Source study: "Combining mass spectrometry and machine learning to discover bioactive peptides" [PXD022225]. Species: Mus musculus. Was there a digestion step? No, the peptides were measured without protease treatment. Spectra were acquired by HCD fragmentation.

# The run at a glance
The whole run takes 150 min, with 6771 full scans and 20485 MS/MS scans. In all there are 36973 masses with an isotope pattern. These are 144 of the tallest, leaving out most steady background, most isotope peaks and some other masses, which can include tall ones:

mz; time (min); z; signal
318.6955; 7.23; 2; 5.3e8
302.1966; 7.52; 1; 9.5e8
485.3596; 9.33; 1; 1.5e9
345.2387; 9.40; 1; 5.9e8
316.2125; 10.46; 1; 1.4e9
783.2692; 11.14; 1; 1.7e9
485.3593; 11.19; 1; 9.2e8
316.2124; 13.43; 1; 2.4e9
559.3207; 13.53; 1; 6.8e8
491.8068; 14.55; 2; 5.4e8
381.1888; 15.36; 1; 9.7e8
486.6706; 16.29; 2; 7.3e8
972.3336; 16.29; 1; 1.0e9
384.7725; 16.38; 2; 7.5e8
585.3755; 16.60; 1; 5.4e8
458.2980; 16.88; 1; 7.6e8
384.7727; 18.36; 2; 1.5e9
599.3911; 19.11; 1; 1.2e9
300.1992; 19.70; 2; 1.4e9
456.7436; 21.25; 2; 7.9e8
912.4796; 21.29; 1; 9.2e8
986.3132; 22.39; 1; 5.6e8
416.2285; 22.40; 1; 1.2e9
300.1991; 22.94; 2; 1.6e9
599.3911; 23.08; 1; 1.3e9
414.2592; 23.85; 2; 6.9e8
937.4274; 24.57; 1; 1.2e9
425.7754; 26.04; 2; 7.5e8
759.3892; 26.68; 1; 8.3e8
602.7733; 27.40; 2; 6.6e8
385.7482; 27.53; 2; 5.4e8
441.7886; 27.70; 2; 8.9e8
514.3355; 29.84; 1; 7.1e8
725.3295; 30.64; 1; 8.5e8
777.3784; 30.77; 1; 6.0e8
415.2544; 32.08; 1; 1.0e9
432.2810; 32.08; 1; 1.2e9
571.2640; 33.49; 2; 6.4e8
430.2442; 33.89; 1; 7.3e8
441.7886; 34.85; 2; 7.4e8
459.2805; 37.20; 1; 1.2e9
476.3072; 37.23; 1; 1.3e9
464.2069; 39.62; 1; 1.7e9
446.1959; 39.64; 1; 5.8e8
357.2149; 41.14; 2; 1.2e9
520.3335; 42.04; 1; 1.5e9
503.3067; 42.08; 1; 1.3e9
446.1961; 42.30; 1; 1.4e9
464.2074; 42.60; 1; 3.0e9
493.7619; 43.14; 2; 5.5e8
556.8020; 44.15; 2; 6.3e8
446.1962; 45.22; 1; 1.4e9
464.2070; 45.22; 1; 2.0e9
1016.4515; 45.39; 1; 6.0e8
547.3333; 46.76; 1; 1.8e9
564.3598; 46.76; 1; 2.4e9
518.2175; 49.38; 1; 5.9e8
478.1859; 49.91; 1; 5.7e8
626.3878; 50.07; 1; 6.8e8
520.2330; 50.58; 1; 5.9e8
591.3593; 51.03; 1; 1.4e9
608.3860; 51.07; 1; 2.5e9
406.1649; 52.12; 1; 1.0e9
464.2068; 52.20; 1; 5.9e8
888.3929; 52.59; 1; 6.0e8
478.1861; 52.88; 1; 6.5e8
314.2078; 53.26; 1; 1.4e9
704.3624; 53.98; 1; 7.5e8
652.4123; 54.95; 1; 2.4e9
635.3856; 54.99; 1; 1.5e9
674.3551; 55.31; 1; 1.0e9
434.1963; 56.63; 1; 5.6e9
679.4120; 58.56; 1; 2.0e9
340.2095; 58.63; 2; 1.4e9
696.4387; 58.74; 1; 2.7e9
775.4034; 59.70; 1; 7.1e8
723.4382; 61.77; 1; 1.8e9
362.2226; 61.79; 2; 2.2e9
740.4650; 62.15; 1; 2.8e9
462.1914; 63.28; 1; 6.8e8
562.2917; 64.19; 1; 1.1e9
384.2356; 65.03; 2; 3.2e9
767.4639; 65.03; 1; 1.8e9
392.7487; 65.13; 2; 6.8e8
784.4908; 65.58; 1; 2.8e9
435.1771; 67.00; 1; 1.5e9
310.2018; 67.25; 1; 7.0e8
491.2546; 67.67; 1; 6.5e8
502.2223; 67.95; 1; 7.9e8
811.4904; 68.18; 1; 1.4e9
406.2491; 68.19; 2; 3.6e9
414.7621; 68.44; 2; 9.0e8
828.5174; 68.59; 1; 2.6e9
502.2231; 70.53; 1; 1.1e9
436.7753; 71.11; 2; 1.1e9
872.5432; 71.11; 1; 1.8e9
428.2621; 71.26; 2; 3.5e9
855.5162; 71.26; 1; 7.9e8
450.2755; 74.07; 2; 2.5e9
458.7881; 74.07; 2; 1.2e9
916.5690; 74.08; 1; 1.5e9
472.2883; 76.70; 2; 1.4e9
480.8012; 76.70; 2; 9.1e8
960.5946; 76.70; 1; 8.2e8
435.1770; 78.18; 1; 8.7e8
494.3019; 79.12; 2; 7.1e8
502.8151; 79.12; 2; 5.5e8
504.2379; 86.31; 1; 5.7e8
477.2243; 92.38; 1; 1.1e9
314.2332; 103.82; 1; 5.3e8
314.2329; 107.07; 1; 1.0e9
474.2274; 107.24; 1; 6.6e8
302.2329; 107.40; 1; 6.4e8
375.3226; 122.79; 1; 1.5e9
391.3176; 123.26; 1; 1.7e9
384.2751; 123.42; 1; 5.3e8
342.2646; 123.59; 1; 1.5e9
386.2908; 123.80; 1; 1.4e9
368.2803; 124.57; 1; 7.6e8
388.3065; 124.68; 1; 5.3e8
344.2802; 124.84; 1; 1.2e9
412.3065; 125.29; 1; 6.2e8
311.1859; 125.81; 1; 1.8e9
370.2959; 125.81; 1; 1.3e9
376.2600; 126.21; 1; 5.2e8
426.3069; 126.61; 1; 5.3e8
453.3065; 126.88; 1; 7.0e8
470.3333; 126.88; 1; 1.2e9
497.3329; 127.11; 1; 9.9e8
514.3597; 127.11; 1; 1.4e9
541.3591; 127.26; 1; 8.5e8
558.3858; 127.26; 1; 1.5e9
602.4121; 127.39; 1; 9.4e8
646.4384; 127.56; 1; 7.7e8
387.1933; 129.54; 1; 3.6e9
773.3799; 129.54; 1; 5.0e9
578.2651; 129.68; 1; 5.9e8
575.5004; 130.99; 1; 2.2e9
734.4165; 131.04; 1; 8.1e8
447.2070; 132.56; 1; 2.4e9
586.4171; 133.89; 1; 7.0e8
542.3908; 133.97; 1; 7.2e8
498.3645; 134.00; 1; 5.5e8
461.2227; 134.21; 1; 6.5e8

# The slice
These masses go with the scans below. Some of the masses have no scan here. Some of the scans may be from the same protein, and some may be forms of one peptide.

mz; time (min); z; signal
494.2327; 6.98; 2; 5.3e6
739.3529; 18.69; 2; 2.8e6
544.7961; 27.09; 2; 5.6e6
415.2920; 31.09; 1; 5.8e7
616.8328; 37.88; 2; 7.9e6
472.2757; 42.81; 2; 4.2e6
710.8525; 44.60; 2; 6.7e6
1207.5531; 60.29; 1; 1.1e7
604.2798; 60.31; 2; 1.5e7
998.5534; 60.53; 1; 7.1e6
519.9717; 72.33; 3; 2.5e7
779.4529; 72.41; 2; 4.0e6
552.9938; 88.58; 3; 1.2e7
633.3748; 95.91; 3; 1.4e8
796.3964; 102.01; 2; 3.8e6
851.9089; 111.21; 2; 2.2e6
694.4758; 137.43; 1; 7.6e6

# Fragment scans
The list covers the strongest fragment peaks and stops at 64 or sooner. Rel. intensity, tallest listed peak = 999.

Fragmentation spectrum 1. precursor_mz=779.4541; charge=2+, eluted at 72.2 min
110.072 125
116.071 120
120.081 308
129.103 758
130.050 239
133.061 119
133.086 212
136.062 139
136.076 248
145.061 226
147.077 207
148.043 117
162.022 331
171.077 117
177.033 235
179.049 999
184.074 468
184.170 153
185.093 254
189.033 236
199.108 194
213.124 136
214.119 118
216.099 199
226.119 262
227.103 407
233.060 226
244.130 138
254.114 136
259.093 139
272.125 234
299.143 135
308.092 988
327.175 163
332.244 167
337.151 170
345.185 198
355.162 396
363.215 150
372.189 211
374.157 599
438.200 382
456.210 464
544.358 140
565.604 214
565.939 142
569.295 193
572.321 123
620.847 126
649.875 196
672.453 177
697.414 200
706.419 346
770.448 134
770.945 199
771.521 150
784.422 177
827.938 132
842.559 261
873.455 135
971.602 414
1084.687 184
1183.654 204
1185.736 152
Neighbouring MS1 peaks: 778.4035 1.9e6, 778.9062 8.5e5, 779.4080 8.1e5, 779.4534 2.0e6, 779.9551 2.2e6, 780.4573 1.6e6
Best match: (ac)-AGTTTIEAVKRKIQ
Probability: 0.99
Also possible: none
Matched peaks: y1-NH3 (130.05) | y1 (147.08) | b2 (171.08) | a3 (244.13) | b3-H2O (254.11) | b3 (272.13) | b4-H2O (355.16) | b5-H2O (456.21) | y4 (544.36) | b6-H2O (569.30) | b12++ (649.88) | y5 (672.45) | b13-H2O++ (697.41) | b13++ (706.42) | parent-H2O++ (770.45) | parent-NH3++ (770.95) | y6 (771.52) | y7 (842.56) | y8 (971.60) | y9 (1084.69) | y10 (1185.74)

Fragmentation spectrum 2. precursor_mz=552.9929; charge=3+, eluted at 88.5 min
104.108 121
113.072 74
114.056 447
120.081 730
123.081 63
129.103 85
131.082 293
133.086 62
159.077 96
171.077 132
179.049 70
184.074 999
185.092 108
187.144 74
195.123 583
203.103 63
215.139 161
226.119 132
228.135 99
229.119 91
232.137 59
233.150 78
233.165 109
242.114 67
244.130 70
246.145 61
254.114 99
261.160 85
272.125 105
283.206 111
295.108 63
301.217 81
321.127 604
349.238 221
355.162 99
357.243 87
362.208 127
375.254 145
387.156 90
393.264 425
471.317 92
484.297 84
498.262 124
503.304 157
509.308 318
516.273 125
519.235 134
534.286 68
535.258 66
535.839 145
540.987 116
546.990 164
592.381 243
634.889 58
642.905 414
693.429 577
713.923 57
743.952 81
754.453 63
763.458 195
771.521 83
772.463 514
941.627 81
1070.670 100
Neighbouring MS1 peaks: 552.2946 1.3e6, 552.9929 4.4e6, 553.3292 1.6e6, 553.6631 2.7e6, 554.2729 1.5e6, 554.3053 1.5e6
Against scan 1, this peptide measures about 99.06 Da heavier. The peaks in common include scan 1's b2 and b3. Shifted by that mass: that scan's y1 to 246.15 (y2 here), y5 to 771.52 (y6 here), y7 to 941.63 (y8 here), y8 to 1070.67 (y9 here).
Best match: (ac)-AGTTTIEAVKRKIQV
Probability: 0.99
Also possible: none
Matched peaks: b1 (114.06) | b2 (171.08) | y2-H2O (228.14) | y2-NH3 (229.12) | a3 (244.13) | y2 (246.15) | b3-H2O (254.11) | b3 (272.13) | b4-H2O (355.16) | y8++ (471.32) | y9++ (535.84) | parent-H2O+++ (546.99) | y10++ (592.38) | y11++ (642.91) | y12++ (693.43) | y13++ (743.95) | y14-H2O++ (763.46) | y6 (771.52) | y14++ (772.46) | y8 (941.63) | y9 (1070.67)

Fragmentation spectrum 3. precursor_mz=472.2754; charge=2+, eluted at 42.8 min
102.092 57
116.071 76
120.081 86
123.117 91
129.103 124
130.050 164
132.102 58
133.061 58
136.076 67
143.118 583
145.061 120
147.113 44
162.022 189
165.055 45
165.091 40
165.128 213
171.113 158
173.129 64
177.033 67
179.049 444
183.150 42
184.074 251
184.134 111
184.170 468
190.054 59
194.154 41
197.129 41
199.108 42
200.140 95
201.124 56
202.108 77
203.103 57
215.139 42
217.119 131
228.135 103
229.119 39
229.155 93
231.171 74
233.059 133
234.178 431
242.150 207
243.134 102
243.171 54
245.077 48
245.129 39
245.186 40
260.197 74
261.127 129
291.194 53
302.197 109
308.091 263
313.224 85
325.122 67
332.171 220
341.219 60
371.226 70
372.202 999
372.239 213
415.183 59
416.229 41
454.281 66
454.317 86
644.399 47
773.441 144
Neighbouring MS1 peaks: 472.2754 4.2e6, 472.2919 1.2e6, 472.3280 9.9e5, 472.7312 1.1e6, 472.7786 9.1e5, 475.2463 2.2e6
Best match: GIEDVAVLK
Probability: 0.90
Also possible: none
Matched peaks: y1-H2O (129.10) | a2 (143.12) | y1 (147.11) | b2 (171.11) | y2-NH3 (243.17) | y2 (260.20) | b4 (415.18) | y6 (644.40) | y7 (773.44)

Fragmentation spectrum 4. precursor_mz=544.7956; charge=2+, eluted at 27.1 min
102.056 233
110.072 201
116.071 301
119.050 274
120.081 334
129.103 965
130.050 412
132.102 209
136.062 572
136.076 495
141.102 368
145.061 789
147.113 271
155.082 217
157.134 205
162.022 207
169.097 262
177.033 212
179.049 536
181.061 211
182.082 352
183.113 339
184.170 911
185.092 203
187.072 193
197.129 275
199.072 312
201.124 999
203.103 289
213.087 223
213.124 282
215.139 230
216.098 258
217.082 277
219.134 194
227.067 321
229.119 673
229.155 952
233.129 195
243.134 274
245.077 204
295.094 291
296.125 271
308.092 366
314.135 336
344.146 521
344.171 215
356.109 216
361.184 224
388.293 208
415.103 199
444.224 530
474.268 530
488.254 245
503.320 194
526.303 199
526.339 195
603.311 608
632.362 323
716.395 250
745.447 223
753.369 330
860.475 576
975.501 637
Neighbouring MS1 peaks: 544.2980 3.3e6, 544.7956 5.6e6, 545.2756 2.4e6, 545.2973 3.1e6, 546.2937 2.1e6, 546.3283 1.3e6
Best match: IDDLEDKLK
Probability: 0.99
Also possible: none
Matched peaks: Imm-E (102.06) | y1-H2O (129.10) | y1 (147.11) | a2 (201.12) | b2 (229.12) | b3 (344.15) | y3 (388.29) | y8++ (488.25) | y4 (503.32) | y5 (632.36) | y6 (745.45) | y7 (860.48) | y8 (975.50)

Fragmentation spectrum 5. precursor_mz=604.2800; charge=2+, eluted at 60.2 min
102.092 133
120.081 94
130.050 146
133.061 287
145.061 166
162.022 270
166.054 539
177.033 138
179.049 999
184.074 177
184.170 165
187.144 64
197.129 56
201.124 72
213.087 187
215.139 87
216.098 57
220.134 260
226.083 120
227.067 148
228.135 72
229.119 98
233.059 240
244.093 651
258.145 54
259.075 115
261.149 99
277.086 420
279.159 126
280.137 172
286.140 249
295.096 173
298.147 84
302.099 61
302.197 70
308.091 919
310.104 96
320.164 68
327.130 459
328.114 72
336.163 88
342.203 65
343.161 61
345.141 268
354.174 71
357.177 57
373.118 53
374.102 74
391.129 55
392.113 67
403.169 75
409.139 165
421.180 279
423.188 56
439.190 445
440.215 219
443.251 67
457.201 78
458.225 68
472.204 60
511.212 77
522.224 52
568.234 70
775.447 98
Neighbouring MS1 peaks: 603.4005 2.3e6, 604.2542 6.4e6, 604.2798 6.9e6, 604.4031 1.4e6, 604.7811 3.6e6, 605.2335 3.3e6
Best match: DQTLLDLNEM(ox)
Probability: 0.99
Also possible: none
Matched peaks: y1 (166.05) | a2 (216.10) | b2-H2O (226.08) | b2-NH3 (227.07) | b2 (244.09) | y2-H2O (277.09) | y2 (295.10) | b3-H2O (327.13) | b3-NH3 (328.11) | int. LLD (342.20) | int. DLN (343.16) | b3 (345.14) | int. LNE (357.18) | y3-H2O (391.13) | y3-NH3 (392.11) | y3 (409.14) | b4-H2O (440.22) | int. TLLD (443.25) | b4 (458.23) | int. DLNE (472.20) | y4 (522.22)

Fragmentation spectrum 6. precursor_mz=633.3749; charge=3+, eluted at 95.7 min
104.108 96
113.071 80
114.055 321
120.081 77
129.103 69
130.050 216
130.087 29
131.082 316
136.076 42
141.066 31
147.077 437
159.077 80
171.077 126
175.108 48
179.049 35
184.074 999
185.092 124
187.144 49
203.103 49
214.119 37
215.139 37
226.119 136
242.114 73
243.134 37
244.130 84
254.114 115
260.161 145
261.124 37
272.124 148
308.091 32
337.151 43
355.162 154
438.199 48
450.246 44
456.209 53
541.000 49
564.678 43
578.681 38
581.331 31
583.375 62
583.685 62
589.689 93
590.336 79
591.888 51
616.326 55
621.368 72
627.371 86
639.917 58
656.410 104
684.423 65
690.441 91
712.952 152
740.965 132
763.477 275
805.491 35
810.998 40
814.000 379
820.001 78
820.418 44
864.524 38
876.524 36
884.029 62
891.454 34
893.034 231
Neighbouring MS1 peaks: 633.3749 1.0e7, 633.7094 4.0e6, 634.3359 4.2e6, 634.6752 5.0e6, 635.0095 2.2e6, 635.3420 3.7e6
Against scan 2, this peptide measures about 241.15 Da heavier. Shared peaks include that scan's b1, b2 and b3. Shifted by that mass, divided by the ion's charge: that scan's y8++ to 591.89 (y10++ here), y9++ to 656.41 (y11++ here), y10++ to 712.95 (y12++ here), y11++ to 763.48 (y13++ here), y12++ to 814.00 (y14++ here).
Best match: (ac)-AGTTTIEAVKRKIQVLQ
Probability: 0.99
Also possible: none
Matched peaks: b1 (114.06) | y1-NH3 (130.05) | int. GT-CO (131.08) | int. GT-H2O (141.07) | y1 (147.08) | int. GT (159.08) | b2 (171.08) | int. TT-CO (175.11) | int. TT-H2O (185.09) | int. TI-CO (187.14) | int. TT (203.10) | int. TI (215.14) | y2-NH3 (243.13) | a3 (244.13) | b3-H2O (254.11) | y2 (260.16) | b3 (272.12) | b4-H2O (355.16) | b5-H2O (456.21) | y10-NH3++ (583.38) | y10++ (591.89) | parent-H2O+++ (627.37) | y11++ (656.41) | y12++ (712.95) | y13++ (763.48) | y14-NH3++ (805.49) | y14++ (814.00) | y15++ (864.52) | b16++ (876.52) | y16-H2O++ (884.03) | y16++ (893.03)

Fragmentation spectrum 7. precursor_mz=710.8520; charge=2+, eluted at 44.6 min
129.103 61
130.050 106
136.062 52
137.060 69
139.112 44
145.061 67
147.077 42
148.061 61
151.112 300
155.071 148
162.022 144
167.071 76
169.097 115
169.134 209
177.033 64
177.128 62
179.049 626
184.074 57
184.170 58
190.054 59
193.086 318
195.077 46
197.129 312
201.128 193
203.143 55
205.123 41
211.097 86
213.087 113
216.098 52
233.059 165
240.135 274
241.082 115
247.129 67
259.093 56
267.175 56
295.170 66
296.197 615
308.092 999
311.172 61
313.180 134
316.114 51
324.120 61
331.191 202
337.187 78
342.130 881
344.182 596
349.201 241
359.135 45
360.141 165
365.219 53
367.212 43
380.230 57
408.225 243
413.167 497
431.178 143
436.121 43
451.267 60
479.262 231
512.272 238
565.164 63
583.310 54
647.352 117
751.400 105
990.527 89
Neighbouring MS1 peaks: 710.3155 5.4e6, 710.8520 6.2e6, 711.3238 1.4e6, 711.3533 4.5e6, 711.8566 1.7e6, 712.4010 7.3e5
Best match: (ac)-SETAPAAPAAPAPVE
Probability: 0.99
Also possible: none
Matched peaks: b1 (130.05) | y1 (148.06) | int. APA (240.14) | b2-H2O (241.08) | y2 (247.13) | b2 (259.09) | int. APAA (311.17) | int. PAAP (337.19) | b3-H2O (342.13) | y3 (344.18) | b3 (360.14) | int. PAPV (365.22) | int. PAAPA (408.23) | b4-H2O (413.17) | b4 (431.18) | int. PAAPAA (479.26) | y5 (512.27) | y6 (583.31) | y8 (751.40) | y11 (990.53)

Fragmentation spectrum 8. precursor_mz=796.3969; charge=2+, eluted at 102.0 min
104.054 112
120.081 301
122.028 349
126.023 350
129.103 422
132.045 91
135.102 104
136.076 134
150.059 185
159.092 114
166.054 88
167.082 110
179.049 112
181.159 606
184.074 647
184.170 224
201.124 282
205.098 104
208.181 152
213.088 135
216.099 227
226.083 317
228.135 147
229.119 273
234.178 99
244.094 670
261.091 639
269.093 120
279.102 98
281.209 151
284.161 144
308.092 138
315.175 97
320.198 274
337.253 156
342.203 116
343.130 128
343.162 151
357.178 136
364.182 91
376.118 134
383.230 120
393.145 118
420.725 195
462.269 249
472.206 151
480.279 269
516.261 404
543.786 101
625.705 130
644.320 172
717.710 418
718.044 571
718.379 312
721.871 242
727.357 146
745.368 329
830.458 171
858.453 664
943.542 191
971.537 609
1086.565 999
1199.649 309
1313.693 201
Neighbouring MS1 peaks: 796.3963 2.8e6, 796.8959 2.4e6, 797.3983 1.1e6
Best match: RMLDQTLLDLNEM
Probability: 0.99
Also possible: none
Matched peaks: Imm-M (104.05) | y1 (150.06) | y2-H2O (261.09) | y2 (279.10) | int. LLD (342.20) | int. DLN (343.16) | int. LDQ (357.18) | b6-H2O++ (364.18) | y3-NH3 (376.12) | y3 (393.15) | b7-H2O++ (420.73) | int. DLNE (472.21) | b4 (516.26) | b9++ (543.79) | b5 (644.32) | b12++ (721.87) | b6-H2O (727.36) | b6 (745.37) | a7 (830.46) | b7 (858.45) | a8 (943.54) | b8 (971.54) | b9 (1086.57) | b10 (1199.65) | b11 (1313.69)

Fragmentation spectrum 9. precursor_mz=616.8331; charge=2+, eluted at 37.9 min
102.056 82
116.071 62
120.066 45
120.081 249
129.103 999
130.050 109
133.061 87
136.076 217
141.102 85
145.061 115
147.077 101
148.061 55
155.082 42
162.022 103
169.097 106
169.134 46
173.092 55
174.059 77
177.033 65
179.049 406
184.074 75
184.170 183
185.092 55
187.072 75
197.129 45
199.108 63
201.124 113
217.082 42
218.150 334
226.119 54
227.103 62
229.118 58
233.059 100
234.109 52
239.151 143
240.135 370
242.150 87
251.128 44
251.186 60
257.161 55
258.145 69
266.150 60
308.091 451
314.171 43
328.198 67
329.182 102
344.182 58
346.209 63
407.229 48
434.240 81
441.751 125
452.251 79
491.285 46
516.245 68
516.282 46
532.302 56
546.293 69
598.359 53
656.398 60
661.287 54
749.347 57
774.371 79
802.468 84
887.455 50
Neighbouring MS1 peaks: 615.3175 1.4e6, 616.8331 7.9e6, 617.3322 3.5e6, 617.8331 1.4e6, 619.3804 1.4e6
Best match: (ac)-MEKTELIQKA
Probability: 0.90
Also possible: none
Matched peaks: Imm-E (102.06) | b1 (174.06) | y2-NH3 (201.12) | y2 (218.15) | y3-H2O (328.20) | y3-NH3 (329.18) | y3 (346.21) | b5 (661.29) | b6 (774.37) | y7 (802.47) | b7 (887.46)

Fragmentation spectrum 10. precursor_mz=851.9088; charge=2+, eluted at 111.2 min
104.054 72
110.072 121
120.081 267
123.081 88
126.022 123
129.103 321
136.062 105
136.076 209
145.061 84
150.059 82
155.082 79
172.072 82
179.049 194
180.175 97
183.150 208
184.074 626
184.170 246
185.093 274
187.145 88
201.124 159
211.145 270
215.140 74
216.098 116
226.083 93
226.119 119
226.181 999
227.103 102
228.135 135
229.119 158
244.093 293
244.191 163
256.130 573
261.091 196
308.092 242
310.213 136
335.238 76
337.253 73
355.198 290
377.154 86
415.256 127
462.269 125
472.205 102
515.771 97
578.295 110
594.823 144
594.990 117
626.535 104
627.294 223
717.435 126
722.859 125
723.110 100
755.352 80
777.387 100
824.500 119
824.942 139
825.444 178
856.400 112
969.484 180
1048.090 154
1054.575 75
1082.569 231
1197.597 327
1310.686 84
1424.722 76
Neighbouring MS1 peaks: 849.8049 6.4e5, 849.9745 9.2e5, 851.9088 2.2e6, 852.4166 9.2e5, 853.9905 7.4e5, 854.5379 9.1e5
Compared with scan 8, the neutral mass is about 111.02 Da heavier. Shared peaks include scan 8's y1. Shifted by that mass: scan 8's b4 to 627.29 (b5 here), b5 to 755.35 (b6 here), b6 to 856.40 (b7 here), b7 to 969.48 (b8 here), b8 to 1082.57 (b9 here).
Best match: (pyro)-QRMLDQTLLDLNEM
Probability: 0.99
Also possible: none
Matched peaks: Imm-M (104.05) | y1 (150.06) | y2-H2O (261.09) | b5 (627.29) | b6 (755.35) | b13++ (777.39) | b7 (856.40) | b8 (969.48) | a9 (1054.58) | b9 (1082.57) | b10 (1197.60) | b11 (1310.69) | b12 (1424.72)

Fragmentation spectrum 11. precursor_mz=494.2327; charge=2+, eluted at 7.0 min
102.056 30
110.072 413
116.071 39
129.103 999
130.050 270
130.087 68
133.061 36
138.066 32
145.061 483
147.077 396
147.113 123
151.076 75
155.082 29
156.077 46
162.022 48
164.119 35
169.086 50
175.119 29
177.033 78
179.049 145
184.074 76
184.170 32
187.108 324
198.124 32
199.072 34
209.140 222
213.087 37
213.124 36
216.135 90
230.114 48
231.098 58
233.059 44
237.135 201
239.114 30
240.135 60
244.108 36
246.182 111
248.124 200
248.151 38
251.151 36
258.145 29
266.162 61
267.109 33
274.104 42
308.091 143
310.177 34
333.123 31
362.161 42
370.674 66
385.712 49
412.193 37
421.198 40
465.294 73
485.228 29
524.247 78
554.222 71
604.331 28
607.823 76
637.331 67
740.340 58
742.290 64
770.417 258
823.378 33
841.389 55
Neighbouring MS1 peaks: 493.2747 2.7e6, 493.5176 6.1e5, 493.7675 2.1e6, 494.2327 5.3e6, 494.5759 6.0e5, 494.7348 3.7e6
Best match: KEEHLCTQ
Probability: 0.99
Also possible: none
Matched peaks: Imm-E (102.06) | Imm-H (110.07) | y1-NH3 (130.05) | y1 (147.08) | y2-H2O (230.11) | y2-NH3 (231.10) | b2-H2O (240.14) | y2 (248.12) | b2 (258.15) | y3-H2O (333.12) | b6-NH3++ (362.16) | b6++ (370.67) | b7-H2O++ (412.19) | b7++ (421.20) | parent-H2O++ (485.23) | b4 (524.25) | b5 (637.33) | b6 (740.34) | b7-H2O (823.38) | b7 (841.39)

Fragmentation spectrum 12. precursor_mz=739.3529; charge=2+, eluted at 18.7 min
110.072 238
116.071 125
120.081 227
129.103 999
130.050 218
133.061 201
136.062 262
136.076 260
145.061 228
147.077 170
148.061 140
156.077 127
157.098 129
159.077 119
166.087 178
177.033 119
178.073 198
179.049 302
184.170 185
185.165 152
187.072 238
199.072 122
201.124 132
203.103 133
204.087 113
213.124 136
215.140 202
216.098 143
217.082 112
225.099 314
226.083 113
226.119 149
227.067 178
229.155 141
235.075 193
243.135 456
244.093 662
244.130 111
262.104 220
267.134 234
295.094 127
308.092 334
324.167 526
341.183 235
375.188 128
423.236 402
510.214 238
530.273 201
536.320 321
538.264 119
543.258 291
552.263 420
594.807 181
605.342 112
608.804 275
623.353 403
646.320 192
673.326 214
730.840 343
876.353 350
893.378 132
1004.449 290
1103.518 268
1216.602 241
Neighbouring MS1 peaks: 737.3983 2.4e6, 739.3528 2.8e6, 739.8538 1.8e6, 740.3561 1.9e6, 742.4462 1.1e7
Best match: ADESERGMKVIEN
Probability: 0.99
Also possible: none
Matched peaks: y1 (133.06) | a2 (159.08) | b2 (187.07) | y2-H2O (244.09) | y2 (262.10) | y3 (375.19) | b10-H2O++ (543.26) | b10++ (552.26) | b11++ (608.80) | y11++ (646.32) | b12++ (673.33) | parent-NH3++ (730.84) | b8 (876.35) | b9 (1004.45) | b10 (1103.52) | b11 (1216.60)

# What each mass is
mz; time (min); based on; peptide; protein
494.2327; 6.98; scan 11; KEEHLCTQ; Tpm3-rs7
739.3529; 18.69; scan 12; ADESERGMKVIEN; Tpm3-rs7 (or a close relative)
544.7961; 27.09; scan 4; IDDLEDKLK; Tpm3-rs7
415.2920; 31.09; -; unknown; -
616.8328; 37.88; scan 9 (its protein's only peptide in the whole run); (ac)-MEKTELIQKA; Ywhaq (rests on one peptide)
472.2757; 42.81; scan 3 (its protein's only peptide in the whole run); GIEDVAVLK; Eea1 (rests on one peptide)
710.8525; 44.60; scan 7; (ac)-SETAPAAPAAPAPVE; H1-3
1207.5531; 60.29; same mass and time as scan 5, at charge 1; DQTLLDLNEM(ox); Tpm3-rs7
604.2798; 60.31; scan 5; DQTLLDLNEM(ox); Tpm3-rs7
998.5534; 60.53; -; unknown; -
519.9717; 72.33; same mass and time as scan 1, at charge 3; (ac)-AGTTTIEAVKRKIQ; Tpm3-rs7
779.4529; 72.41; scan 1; (ac)-AGTTTIEAVKRKIQ; Tpm3-rs7
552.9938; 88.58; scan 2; (ac)-AGTTTIEAVKRKIQV; Tpm3-rs7
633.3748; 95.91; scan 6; (ac)-AGTTTIEAVKRKIQVLQ; Tpm3-rs7
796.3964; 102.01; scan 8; RMLDQTLLDLNEM; Tpm3-rs7
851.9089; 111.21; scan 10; (pyro)-QRMLDQTLLDLNEM; Tpm3-rs7
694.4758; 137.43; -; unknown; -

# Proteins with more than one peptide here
- Scans 1, 2, 4, 5, 6, 8, 10, 11 and 12: 9 peptides of Tropomyosin 3, related sequence 7 (Tpm3-rs7, D3Z2H9). These scans cover residues 2-18, 84-96, 217-225 and 228-248 of its 248 residues. 1 of the peptides could also come from a close relative.